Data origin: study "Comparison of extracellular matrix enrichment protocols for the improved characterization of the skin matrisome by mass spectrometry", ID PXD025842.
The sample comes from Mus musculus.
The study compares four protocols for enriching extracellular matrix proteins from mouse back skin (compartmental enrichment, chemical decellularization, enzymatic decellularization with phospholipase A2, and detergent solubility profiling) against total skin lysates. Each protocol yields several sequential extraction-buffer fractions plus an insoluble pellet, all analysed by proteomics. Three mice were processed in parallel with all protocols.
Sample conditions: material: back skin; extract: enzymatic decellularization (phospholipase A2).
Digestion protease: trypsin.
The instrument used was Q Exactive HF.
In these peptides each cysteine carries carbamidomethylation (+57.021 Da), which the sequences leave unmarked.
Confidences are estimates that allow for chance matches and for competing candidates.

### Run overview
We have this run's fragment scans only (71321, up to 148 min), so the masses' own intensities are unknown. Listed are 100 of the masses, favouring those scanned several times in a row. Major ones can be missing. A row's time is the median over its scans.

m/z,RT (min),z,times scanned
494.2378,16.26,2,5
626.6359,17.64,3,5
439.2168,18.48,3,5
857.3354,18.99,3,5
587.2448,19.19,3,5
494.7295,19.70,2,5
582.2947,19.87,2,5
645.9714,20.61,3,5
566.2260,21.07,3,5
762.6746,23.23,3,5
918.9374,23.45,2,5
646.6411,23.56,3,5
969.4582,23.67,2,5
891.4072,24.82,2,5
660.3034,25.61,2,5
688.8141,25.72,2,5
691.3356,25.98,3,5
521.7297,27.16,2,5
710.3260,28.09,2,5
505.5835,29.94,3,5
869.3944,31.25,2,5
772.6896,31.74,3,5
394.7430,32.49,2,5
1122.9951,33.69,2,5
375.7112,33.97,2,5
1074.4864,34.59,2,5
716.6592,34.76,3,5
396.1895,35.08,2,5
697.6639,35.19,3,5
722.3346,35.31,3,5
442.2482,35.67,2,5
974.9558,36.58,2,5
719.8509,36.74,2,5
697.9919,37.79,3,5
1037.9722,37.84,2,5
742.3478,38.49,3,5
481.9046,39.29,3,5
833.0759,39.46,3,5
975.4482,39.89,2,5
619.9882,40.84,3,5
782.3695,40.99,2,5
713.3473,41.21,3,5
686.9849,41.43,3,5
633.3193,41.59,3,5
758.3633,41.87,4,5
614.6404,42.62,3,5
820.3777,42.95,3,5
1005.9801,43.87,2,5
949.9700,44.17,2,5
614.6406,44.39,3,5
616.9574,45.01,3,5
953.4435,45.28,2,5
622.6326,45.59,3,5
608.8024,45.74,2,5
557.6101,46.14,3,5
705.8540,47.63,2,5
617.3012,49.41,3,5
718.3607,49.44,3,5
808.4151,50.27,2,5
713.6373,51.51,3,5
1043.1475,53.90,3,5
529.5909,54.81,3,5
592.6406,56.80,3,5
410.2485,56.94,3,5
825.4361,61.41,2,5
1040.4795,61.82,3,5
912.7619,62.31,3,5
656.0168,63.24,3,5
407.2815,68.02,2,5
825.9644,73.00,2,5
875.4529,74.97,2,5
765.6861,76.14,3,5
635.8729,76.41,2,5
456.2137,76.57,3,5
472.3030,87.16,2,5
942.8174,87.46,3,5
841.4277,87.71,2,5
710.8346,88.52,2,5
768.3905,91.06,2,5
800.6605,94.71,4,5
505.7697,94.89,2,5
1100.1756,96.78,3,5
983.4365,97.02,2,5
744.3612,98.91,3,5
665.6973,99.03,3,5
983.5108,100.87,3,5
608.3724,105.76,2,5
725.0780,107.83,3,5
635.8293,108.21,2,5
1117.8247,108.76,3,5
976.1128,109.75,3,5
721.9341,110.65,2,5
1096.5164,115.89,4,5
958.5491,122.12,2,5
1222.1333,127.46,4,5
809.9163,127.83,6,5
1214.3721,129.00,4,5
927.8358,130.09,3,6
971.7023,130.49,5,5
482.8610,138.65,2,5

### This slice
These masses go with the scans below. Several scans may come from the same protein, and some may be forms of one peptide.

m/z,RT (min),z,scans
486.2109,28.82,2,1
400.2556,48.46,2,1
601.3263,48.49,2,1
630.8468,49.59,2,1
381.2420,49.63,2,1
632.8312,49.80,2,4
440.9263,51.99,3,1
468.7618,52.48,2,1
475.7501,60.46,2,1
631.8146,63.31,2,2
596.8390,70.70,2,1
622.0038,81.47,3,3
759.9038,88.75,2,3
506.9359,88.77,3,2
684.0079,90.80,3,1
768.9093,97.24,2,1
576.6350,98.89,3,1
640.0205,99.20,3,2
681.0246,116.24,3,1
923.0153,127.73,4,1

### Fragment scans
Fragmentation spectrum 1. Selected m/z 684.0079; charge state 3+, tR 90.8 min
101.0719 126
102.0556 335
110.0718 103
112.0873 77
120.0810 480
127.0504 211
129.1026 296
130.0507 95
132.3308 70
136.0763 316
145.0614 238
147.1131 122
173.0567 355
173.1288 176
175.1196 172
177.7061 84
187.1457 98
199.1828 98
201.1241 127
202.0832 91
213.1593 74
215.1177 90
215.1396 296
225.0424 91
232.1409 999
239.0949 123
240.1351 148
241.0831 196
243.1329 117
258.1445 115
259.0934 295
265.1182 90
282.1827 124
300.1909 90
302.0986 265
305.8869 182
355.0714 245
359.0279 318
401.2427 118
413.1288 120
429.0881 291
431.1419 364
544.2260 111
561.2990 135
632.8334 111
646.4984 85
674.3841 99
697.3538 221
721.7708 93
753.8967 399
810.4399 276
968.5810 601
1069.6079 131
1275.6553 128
Matched peaks: 175.1196 [y1]; 232.1409 [y2]; 561.2990 [y5]; 674.3841 [y6]; 632.8334 [y11(2+)]; 697.3538 [y12(2+)]; 753.8967 [y13(2+)]; 810.4399 [y14(2+)]; 173.0567 [b2]; 302.0986 [b3]; 431.1419 [b4]; 544.2260 [b5]; 215.1177 [y2-17]; 413.1288 [b4-18]; 145.0614 [a2]; 187.1457 [internal LT-28]; 215.1396 [internal LT]; 241.0831 [internal EE-18]; 243.1329 [internal EI]; 259.0934 [internal EE]; 102.0556 [E immonium]; 112.0873 [R-17 immonium]; 120.0810 [F immonium]
Leading candidate: GDEEIIETGRFEILTDGR (confidence 0.99)
Source protein: Titin (Ttn, A2ASS6)

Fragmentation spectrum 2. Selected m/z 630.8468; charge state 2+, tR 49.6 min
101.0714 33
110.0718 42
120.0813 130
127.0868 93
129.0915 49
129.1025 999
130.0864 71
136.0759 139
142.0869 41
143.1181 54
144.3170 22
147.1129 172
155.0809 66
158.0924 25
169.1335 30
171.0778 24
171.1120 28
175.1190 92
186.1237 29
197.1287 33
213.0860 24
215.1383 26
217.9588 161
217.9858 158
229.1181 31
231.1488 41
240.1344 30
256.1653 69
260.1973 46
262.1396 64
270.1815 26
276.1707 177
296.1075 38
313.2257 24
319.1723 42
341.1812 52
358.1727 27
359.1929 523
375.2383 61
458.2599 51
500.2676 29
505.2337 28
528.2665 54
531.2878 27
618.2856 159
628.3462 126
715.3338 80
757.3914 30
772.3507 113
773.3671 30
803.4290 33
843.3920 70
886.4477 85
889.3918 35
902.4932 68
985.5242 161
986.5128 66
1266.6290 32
Matched peaks: 147.1129 [y1]; 262.1396 [y2]; 359.1929 [y3]; 458.2599 [y4]; 886.4477 [y8]; 985.5242 [y9]; 276.1707 [b2]; 375.2383 [b3]; 803.4290 [b7]; 902.4932 [b8]; 129.1025 [y1-18]; 130.0864 [y1-17]; 341.1812 [y3-18]; 270.1815 [internal GIV]; 120.0813 [F immonium]
Leading candidate: FKVEEGIVPDK (confidence 0.99)
Source protein: Titin (Ttn, A2ASS6)

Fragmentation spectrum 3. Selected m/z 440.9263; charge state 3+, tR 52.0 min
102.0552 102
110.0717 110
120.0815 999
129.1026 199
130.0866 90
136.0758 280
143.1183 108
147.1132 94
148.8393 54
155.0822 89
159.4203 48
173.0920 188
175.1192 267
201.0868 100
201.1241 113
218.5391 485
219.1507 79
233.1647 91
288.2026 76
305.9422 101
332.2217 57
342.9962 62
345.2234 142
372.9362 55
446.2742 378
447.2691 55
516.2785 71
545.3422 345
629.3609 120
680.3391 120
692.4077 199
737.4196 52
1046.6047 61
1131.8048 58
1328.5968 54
Matched peaks: 175.1192 [y1]; 288.2026 [y2]; 345.2234 [y3]; 446.2742 [y4]; 545.3422 [y5]; 692.4077 [y6]; 516.2785 [b5]; 629.3609 [b6]; 201.1241 [internal VT]; 120.0815 [F immonium]
Leading candidate: KTSAQLFVTGIR (confidence 0.99)
Source protein: Titin (Ttn, A2ASS6)

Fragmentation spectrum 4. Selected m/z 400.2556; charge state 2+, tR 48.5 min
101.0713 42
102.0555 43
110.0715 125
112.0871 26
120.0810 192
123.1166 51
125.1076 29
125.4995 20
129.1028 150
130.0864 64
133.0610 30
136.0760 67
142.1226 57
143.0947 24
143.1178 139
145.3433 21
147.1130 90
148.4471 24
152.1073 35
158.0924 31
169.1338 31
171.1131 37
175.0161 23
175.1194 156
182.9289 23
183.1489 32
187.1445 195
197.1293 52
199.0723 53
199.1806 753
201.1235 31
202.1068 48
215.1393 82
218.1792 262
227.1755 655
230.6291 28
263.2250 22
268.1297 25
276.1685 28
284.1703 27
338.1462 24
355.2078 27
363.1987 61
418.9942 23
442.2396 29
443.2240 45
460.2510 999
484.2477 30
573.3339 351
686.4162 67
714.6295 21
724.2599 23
Matched peaks: 175.1194 [y1]; 276.1685 [y2]; 363.1987 [y3]; 460.2510 [y4]; 230.6291 [y4(2+)]; 573.3339 [y5]; 686.4162 [y6]; 227.1755 [b2]; 158.0924 [y1-17]; 442.2396 [y4-18]; 443.2240 [y4-17]; 199.1806 [a2]; 112.0871 [R-17 immonium]
Leading candidate: LLIPSTR (confidence 0.99)
Source protein: Titin (Ttn, A2ASS6)

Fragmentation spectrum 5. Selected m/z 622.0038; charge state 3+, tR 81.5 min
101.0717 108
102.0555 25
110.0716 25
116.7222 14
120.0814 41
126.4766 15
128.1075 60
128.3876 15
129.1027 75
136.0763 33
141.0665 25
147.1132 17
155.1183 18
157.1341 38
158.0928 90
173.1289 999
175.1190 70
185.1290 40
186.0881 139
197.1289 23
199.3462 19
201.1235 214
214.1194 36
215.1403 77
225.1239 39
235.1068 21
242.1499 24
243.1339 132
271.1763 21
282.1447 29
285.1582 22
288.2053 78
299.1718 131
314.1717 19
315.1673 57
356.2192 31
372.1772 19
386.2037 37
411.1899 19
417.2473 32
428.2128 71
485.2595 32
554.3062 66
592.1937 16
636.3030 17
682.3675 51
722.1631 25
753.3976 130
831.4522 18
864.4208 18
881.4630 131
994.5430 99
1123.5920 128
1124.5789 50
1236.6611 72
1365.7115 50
Matched peaks: 175.1190 [y1]; 288.2053 [y2]; 417.2473 [y3]; 554.3062 [y4]; 682.3675 [y5]; 753.3976 [y6]; 881.4630 [y7]; 994.5430 [y8]; 1123.5920 [y9]; 1236.6611 [y10]; 1365.7115 [y11]; 201.1235 [b2]; 315.1673 [b3]; 386.2037 [b4]; 158.0928 [y1-17]; 271.1763 [y2-17]; 864.4208 [y7-17]; 173.1289 [a2]; 157.1341 [internal AL-28]; 185.1290 [internal AL]; 186.0881 [internal NA]; 214.1194 [internal VN]; 215.1403 [internal LE-28]; 225.1239 [internal LE-18]; 242.1499 [internal LQ]; 243.1339 [internal LE]; 285.1582 [internal VNA]; 299.1718 [internal NAL]; 314.1717 [internal ALE]; 356.2192 [internal LEI]; 372.1772 [internal EIE]; 428.2128 [internal NALE]; 485.2595 [internal LEIE]; 101.0717 [Q immonium]; 102.0555 [E immonium]; 110.0716 [H immonium]
Leading candidate: TVNALEIELQAQHELR (confidence 0.99)
Source protein: Keratin, type I cuticular Ha3-I (Krt33a, Q8K0Y2) (or a close relative)

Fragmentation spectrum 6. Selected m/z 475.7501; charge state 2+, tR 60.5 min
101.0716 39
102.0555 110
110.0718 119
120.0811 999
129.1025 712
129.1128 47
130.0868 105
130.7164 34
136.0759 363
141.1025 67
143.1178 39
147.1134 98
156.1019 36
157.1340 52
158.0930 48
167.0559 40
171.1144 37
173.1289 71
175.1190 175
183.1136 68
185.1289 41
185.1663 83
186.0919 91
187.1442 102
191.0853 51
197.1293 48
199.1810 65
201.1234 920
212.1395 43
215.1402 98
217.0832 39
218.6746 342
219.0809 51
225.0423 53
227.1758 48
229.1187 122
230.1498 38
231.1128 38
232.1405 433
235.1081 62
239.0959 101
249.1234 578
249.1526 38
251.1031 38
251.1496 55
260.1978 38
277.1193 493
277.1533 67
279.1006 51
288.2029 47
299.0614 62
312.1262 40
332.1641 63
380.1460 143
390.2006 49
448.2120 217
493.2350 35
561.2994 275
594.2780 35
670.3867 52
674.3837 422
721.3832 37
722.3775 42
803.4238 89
Against scan 1, the neutral mass is about 1099.52 Da lighter. Shared peaks include that scan's y1, y2, y5 and y6.
Matched peaks: 175.1190 [y1]; 232.1405 [y2]; 448.2120 [y4]; 561.2994 [y5]; 674.3837 [y6]; 803.4238 [y7]; 277.1193 [b2]; 390.2006 [b3]; 158.0930 [y1-17]; 249.1234 [a2]; 187.1442 [internal LT-28]; 197.1293 [internal LT-18]; 199.1810 [internal IL-28]; 215.1402 [internal LT]; 217.0832 [internal TD]; 227.1758 [internal IL]; 102.0555 [E immonium]; 120.0811 [F immonium]; 129.1128 [R immonium]
Leading candidate: FEILTDGR (confidence 0.99)
Source protein: Titin (Ttn, A2ASS6)

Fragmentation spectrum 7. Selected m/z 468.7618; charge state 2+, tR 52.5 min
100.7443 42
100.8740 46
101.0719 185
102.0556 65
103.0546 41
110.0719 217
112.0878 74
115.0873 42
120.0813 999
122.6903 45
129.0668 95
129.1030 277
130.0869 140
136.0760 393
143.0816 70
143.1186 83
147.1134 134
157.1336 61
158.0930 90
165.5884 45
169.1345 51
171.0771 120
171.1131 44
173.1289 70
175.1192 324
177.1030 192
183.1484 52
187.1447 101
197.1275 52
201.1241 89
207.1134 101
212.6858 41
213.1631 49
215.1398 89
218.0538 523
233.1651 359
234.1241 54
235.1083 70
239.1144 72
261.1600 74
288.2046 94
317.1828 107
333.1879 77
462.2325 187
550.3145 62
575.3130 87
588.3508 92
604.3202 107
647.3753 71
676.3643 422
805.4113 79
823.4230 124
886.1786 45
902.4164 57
Matched peaks: 175.1192 [y1]; 333.1879 [y3]; 462.2325 [y4]; 575.3130 [y5]; 676.3643 [y6]; 823.4230 [y7]; 261.1600 [b2]; 158.0930 [y1-17]; 805.4113 [y7-18]; 233.1651 [a2]; 102.0556 [E immonium]; 112.0878 [R-17 immonium]; 120.0813 [F immonium]
Leading candidate: IFTIESAR (confidence 0.99)
Source protein: Cytoplasmic dynein 1 heavy chain 1 (Dync1h1, Q9JHU4)

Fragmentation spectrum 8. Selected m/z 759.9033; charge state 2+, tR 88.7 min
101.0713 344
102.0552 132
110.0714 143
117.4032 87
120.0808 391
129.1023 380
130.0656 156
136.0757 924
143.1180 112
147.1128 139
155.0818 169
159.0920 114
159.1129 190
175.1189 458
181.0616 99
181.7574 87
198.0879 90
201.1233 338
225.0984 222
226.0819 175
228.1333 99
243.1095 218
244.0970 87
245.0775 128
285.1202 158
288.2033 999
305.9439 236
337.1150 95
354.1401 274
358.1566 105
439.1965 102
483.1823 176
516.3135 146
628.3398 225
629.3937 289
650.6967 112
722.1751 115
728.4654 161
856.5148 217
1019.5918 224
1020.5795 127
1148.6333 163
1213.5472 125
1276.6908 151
Matched peaks: 175.1189 [y1]; 288.2033 [y2]; 516.3135 [y4]; 629.3937 [y5]; 728.4654 [y6]; 1019.5918 [y8]; 1148.6333 [y9]; 1276.6908 [y10]; 243.1095 [b2]; 225.0984 [b2-18]; 226.0819 [b2-17]; 354.1401 [b3-17]; 483.1823 [b4-17]; 101.0713 [a1]; 228.1333 [internal QV]; 102.0552 [E immonium]; 136.0757 [Y immonium]
Leading candidate: QNQEYQVLLDIR (confidence 0.99)
Source protein: Keratin, type I cuticular Ha3-I (Krt33a, Q8K0Y2) (or a close relative)

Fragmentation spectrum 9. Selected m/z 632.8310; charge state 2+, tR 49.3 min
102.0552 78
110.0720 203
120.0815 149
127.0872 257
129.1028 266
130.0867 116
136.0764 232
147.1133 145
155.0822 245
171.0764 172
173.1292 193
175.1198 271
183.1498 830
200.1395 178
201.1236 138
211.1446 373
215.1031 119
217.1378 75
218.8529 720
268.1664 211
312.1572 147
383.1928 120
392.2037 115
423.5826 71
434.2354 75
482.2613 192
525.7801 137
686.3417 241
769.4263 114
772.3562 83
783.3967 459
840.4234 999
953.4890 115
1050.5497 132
Matched peaks: 175.1198 [y1]; 686.3417 [y6]; 783.3967 [y7]; 392.2037 [y7(2+)]; 840.4234 [y8]; 953.4890 [y9]; 1050.5497 [y10]; 525.7801 [y10(2+)]; 215.1031 [b2]; 312.1572 [b3]; 482.2613 [b5]; 383.1928 [y7-18(2+)]; 268.1664 [internal PLG]; 102.0552 [E immonium]
Leading candidate: VDPLGPPTSPER (confidence 0.99)
Source protein: Titin (Ttn, A2ASS6)

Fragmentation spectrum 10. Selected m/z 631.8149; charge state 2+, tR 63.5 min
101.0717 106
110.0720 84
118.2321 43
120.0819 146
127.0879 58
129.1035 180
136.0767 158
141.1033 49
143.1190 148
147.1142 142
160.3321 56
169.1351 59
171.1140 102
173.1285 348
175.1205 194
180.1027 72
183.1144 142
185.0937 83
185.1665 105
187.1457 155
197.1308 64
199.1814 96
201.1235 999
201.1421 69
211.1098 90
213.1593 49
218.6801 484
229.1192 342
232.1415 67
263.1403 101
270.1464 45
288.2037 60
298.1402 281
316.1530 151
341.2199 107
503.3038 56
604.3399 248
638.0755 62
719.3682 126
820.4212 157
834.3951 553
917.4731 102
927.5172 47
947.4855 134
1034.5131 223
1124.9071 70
Matched peaks: 175.1205 [y1]; 288.2037 [y2]; 604.3399 [y5]; 719.3682 [y6]; 834.3951 [y7]; 947.4855 [y8]; 1034.5131 [y9]; 229.1192 [b2]; 316.1530 [b3]; 211.1098 [b2-18]; 298.1402 [b3-18]; 201.1235 [a2]; 101.0717 [Q immonium]
Leading candidate: DLSIDDTSQIR (confidence 0.99)
Source protein: Titin (Ttn, A2ASS6)

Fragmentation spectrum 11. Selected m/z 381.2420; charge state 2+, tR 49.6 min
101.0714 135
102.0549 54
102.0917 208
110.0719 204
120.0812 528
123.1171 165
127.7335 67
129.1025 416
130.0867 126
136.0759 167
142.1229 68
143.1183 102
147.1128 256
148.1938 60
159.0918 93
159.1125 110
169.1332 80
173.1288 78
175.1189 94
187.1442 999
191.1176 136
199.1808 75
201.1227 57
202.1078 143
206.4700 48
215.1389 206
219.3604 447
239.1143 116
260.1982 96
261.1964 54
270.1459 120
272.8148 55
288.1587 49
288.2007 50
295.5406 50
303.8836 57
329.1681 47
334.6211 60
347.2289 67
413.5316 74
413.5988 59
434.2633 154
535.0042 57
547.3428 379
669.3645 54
Matched peaks: 147.1128 [y1]; 260.1982 [y2]; 347.2289 [y3]; 434.2633 [y4]; 547.3428 [y5]; 215.1389 [b2]; 129.1025 [y1-18]; 130.0867 [y1-17]; 187.1442 [a2]
Leading candidate: TLLSSLK (confidence 0.99)
Source protein: Titin (Ttn, A2ASS6)

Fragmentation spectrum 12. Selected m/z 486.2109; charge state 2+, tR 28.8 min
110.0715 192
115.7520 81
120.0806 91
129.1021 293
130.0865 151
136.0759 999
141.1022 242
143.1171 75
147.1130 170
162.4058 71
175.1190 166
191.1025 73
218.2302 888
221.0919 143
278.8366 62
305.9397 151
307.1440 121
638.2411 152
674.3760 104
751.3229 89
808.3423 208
Matched peaks: 147.1130 [y1]; 307.1440 [y2]; 638.2411 [y5]; 751.3229 [y6]; 808.3423 [y7]; 221.0919 [b2]; 129.1021 [y1-18]; 130.0865 [y1-17]; 136.0759 [Y immonium]
Leading candidate: YGISDECK (confidence 0.99)
Source protein: Titin (Ttn, A2ASS6)

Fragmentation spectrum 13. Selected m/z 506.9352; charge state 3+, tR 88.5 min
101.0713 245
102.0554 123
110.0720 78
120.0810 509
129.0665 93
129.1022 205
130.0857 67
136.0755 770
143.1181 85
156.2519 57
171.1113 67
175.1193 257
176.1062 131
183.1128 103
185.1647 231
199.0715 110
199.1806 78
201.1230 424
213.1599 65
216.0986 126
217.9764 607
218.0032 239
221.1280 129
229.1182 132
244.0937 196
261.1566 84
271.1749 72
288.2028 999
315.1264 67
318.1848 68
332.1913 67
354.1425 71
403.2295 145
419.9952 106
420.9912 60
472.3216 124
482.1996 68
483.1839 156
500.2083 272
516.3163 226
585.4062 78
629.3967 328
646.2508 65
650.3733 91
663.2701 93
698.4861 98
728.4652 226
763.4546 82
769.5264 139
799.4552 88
Same neutral mass as scan 8, at another charge and at about the same time. Shared peaks include scan 8's y1, y2, y4, y5 and y6.
Matched peaks: 175.1193 [y1]; 288.2028 [y2]; 403.2295 [y3]; 516.3163 [y4]; 629.3967 [y5]; 728.4652 [y6]; 500.2083 [b4]; 663.2701 [b5]; 271.1749 [y2-17]; 354.1425 [b3-17]; 482.1996 [b4-18]; 483.1839 [b4-17]; 646.2508 [b5-17]; 101.0713 [a1]; 185.1647 [internal VL-28]; 201.1230 [internal LD-28]; 213.1599 [internal VL]; 229.1182 [internal LD]; 102.0554 [E immonium]; 136.0755 [Y immonium]
Leading candidate: QNQEYQVLLDIR (confidence 0.99)
Source protein: Keratin, type I cuticular Ha3-I (Krt33a, Q8K0Y2) (or a close relative)

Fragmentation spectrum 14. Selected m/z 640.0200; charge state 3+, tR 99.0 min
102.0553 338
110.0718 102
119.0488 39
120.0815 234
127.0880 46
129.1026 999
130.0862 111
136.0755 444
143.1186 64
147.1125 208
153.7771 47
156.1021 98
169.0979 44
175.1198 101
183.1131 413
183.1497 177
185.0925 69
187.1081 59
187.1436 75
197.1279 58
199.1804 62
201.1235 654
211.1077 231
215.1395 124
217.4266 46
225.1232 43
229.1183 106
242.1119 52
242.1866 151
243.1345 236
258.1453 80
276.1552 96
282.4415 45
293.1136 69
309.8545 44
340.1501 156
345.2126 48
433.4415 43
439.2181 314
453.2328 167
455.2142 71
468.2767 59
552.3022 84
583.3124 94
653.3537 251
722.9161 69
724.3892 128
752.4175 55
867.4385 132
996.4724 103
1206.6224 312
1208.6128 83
Matched peaks: 147.1125 [y1]; 276.1552 [y2]; 439.2181 [y3]; 552.3022 [y4]; 653.3537 [y5]; 752.4175 [y6]; 867.4385 [y7]; 1206.6224 [y10]; 229.1183 [b2]; 129.1026 [y1-18]; 130.0862 [y1-17]; 258.1453 [y2-18]; 211.1077 [b2-18]; 340.1501 [b3-18]; 453.2328 [b4-18]; 102.0553 [a1]; 201.1235 [a2]; 187.1436 [internal TI-28]; 197.1279 [internal TI-18]; 215.1395 [internal TI]; 225.1232 [internal EL-18]; 242.1866 [internal LK]; 243.1345 [internal EL]; 293.1136 [internal YE]; 455.2142 [internal PIED]; 136.0755 [Y immonium]
Leading candidate: EVELLKPIEDVTIYEK (confidence 0.99)
Source protein: Titin (Ttn, A2ASS6)

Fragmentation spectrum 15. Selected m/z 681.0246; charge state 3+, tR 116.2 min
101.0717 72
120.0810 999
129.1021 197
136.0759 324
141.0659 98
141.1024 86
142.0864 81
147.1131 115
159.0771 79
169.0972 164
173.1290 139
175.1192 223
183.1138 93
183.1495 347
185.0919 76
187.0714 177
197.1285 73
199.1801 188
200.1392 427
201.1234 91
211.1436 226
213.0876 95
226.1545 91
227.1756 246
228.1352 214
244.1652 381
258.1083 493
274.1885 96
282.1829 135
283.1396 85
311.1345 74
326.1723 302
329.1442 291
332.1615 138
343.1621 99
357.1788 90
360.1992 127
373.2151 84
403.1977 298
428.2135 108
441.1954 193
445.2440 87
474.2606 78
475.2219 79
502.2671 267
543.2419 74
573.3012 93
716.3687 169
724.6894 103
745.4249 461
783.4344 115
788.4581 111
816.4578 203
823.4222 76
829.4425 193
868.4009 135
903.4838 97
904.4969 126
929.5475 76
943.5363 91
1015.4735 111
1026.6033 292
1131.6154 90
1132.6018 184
Matched peaks: 147.1131 [y1]; 244.1652 [y2]; 745.4249 [y7]; 373.2151 [y7(2+)]; 816.4578 [y8]; 929.5475 [y9]; 1026.6033 [y10]; 187.0714 [b2]; 258.1083 [b3]; 329.1442 [b4]; 428.2135 [b5]; 543.2419 [b6]; 868.4009 [b9]; 1015.4735 [b10]; 129.1021 [y1-18]; 226.1545 [y2-18]; 311.1345 [b4-18]; 159.0771 [a2]; 282.1829 [internal PLA]; 326.1723 [internal DPI]; 332.1615 [internal PAY]; 357.1788 [internal DAAV]; 403.1977 [internal APAY]; 441.1954 [internal DPID]; 502.2671 [internal PAYAV]; 120.0810 [F immonium]; 136.0759 [Y immonium]
Leading candidate: ADAAVDPIDFPLAPAYAVPK (confidence 0.99)
Source protein: Acetyl-CoA acetyltransferase, mitochondrial (Acat1, Q8QZT1)

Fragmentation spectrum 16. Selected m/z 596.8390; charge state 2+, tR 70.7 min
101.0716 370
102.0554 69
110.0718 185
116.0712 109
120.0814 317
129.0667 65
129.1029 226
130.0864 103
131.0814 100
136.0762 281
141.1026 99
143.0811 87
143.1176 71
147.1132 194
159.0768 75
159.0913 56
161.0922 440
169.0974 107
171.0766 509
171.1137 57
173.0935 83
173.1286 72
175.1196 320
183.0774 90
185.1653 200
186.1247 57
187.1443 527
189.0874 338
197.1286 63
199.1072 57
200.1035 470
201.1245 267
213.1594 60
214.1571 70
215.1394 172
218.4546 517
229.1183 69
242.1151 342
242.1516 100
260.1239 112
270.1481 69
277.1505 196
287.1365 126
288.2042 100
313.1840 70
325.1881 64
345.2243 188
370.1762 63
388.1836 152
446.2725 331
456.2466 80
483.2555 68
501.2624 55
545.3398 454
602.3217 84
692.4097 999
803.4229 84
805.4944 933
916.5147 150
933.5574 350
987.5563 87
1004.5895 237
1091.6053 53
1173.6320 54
Compared with scan 3, this peptide measures about 128.09 Da lighter. Recurring here: scan 3's y1, y2, y3, y4, y5 and y6. Shifted by that mass: scan 3's b5 to 388.1836 (b4 here), b6 to 501.2624 (b5 here).
Matched peaks: 175.1196 [y1]; 288.2042 [y2]; 345.2243 [y3]; 446.2725 [y4]; 545.3398 [y5]; 692.4097 [y6]; 805.4944 [y7]; 933.5574 [y8]; 1004.5895 [y9]; 189.0874 [b2]; 260.1239 [b3]; 388.1836 [b4]; 501.2624 [b5]; 987.5563 [y9-17]; 171.0766 [b2-18]; 242.1151 [b3-18]; 370.1762 [b4-18]; 483.2555 [b5-18]; 161.0922 [a2]; 131.0814 [internal SA-28]; 143.1176 [internal GI-28]; 159.0768 [internal SA]; 171.1137 [internal GI]; 173.1286 [internal VT-28]; 200.1035 [internal AQ]; 201.1245 [internal VT]; 214.1571 [internal QL-28]; 242.1516 [internal QL]; 287.1365 [internal SAQ]; 101.0716 [Q immonium]; 120.0814 [F immonium]
Leading candidate: TSAQLFVTGIR (confidence 0.99)
Source protein: Titin (Ttn, A2ASS6)

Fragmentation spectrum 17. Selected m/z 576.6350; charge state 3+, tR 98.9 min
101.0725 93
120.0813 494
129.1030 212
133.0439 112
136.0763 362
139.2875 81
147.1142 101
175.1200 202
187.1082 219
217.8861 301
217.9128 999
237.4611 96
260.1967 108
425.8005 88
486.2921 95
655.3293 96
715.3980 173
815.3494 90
Matched peaks: 147.1142 [y1]; 260.1967 [y2]; 486.2921 [y4]; 715.3980 [y7]; 655.3293 [b6]; 129.1030 [y1-18]; 133.0439 [C(cam) immonium]
Leading candidate: DPVTLECVVAGTPELK (confidence 0.90)
Source protein: Titin (Ttn, A2ASS6)

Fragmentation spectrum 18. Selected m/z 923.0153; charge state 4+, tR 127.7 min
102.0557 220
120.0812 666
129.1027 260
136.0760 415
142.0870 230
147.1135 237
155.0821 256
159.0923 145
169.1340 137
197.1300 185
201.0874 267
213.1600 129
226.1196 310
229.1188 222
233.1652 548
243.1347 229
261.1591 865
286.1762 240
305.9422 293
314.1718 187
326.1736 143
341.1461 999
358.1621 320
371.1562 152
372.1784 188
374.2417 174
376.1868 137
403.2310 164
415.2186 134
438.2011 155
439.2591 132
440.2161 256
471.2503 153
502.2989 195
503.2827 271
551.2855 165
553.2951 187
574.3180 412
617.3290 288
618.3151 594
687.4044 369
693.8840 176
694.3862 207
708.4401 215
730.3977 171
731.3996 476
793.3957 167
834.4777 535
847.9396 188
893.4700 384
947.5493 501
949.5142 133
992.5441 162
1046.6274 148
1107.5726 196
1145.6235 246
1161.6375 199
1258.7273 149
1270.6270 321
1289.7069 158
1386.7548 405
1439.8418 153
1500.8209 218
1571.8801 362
Matched peaks: 147.1135 [y1]; 374.2417 [y3]; 503.2827 [y4]; 574.3180 [y5]; 687.4044 [y6]; 834.4777 [y7]; 947.5493 [y8]; 1046.6274 [y9]; 1161.6375 [y10]; 1289.7069 [y12]; 1386.7548 [y13]; 693.8840 [y13(2+)]; 261.1591 [b2]; 618.3151 [b5]; 731.3996 [b6]; 129.1027 [y1-18]; 243.1347 [y4-18(2+)]; 233.1652 [a2]; 226.1196 [internal APG]; 314.1718 [internal LEA]; 326.1736 [internal PVE]; 341.1461 [internal PQD]; 358.1621 [internal VEE]; 372.1784 [internal EEI]; 376.1868 [internal FVE]; 438.2011 [internal PPQD]; 440.2161 [internal PGADV]; 551.2855 [internal PPQDI]; 553.2951 [internal PGADVI]; 708.4401 [internal PVEIIR]; 102.0557 [E immonium]; 120.0812 [F immonium]; 694.3862 [y13(2+) M+1]
Leading candidate: LFVEEIPVEIIRPPQDILEAPGADVIFLAELNK at M+1 (confidence 0.90)
Source protein: Titin (Ttn, A2ASS6)

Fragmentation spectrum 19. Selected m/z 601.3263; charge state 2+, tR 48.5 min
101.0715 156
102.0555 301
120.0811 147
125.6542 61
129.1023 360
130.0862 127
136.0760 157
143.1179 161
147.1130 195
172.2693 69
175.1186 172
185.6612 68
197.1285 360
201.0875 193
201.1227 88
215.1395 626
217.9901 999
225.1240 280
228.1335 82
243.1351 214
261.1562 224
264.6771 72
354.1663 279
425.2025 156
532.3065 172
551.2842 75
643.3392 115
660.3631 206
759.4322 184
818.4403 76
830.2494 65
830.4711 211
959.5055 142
Matched peaks: 147.1130 [y1]; 261.1562 [y2]; 532.3065 [y5]; 660.3631 [y6]; 759.4322 [y7]; 830.4711 [y8]; 959.5055 [y9]; 243.1351 [b2]; 129.1023 [y1-18]; 130.0862 [y1-17]; 643.3392 [y6-17]; 225.1240 [b2-18]; 354.1663 [b3-18]; 425.2025 [b4-18]; 102.0555 [a1]; 215.1395 [a2]; 201.0875 [internal EA]; 228.1335 [internal VQ]; 101.0715 [Q immonium]
Leading candidate: ELEAVQSAINK (confidence 0.99)
Source protein: Titin (Ttn, A2ASS6)

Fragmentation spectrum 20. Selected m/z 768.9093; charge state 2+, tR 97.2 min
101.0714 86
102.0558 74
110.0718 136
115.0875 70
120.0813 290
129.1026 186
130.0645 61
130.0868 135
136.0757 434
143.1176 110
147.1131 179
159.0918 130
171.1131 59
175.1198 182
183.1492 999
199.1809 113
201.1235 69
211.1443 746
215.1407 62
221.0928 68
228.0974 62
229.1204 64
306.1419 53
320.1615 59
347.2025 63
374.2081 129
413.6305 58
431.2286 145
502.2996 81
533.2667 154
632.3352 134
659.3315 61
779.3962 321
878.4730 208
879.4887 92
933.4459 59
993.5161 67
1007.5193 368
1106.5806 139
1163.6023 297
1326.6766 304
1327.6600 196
Matched peaks: 175.1198 [y1]; 347.2025 [y3]; 533.2667 [y5]; 632.3352 [y6]; 779.3962 [y7]; 878.4730 [y8]; 1007.5193 [y9]; 1106.5806 [y10]; 1163.6023 [y11]; 1326.6766 [y12]; 211.1443 [b2]; 374.2081 [b3]; 431.2286 [b4]; 659.3315 [b6]; 183.1492 [a2]; 221.0928 [internal YG]; 320.1615 [internal YGV]; 102.0558 [E immonium]; 120.0813 [F immonium]; 136.0757 [Y immonium]
Leading candidate: PLYGVEVFVGETAR (confidence 0.99)
Source protein: Titin (Ttn, A2ASS6)

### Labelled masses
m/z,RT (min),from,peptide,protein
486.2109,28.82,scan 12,YGISDECK,Ttn
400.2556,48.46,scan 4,LLIPSTR,Ttn
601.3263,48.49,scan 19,ELEAVQSAINK,Ttn
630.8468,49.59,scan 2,FKVEEGIVPDK,Ttn
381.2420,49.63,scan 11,TLLSSLK,Ttn
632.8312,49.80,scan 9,VDPLGPPTSPER,Ttn
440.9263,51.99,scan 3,KTSAQLFVTGIR,Ttn
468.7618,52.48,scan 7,IFTIESAR,Dync1h1
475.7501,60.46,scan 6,FEILTDGR,Ttn
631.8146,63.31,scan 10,DLSIDDTSQIR,Ttn
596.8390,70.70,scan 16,TSAQLFVTGIR,Ttn
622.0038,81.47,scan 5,TVNALEIELQAQHELR,Krt33a (or a close relative)
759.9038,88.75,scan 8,QNQEYQVLLDIR,Krt33a (or a close relative)
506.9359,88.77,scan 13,QNQEYQVLLDIR,Krt33a (or a close relative)
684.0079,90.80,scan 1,GDEEIIETGRFEILTDGR,Ttn
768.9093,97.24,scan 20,PLYGVEVFVGETAR,Ttn
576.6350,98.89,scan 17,DPVTLECVVAGTPELK,Ttn
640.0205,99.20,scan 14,EVELLKPIEDVTIYEK,Ttn
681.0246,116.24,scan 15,ADAAVDPIDFPLAPAYAVPK,Acat1
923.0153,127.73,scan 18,LFVEEIPVEIIRPPQDILEAPGADVIFLAELNK at M+1,Ttn

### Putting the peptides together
- Scans 1, 2, 3, 4, 6, 9, 10, 11, 12, 14, 16, 17, 18, 19 and 20: 15 peptides of Titin (Ttn, A2ASS6). These scans cover residues 3120-3126, 4537-4547, 6044-6059, 13185-13200, 13351-13362, 13545-13558, 13778-13788, 14287-14304, 14694-14726, 16133-16143, 16743-16749, 17078-17089 and 17368-17375 of its 35213 residues.
- Scans 5, 8 and 13: 2 peptides of Keratin, type I cuticular Ha3-I (Krt33a, Q8K0Y2). These scans cover residues 278-293 and 335-346 of its 404 residues.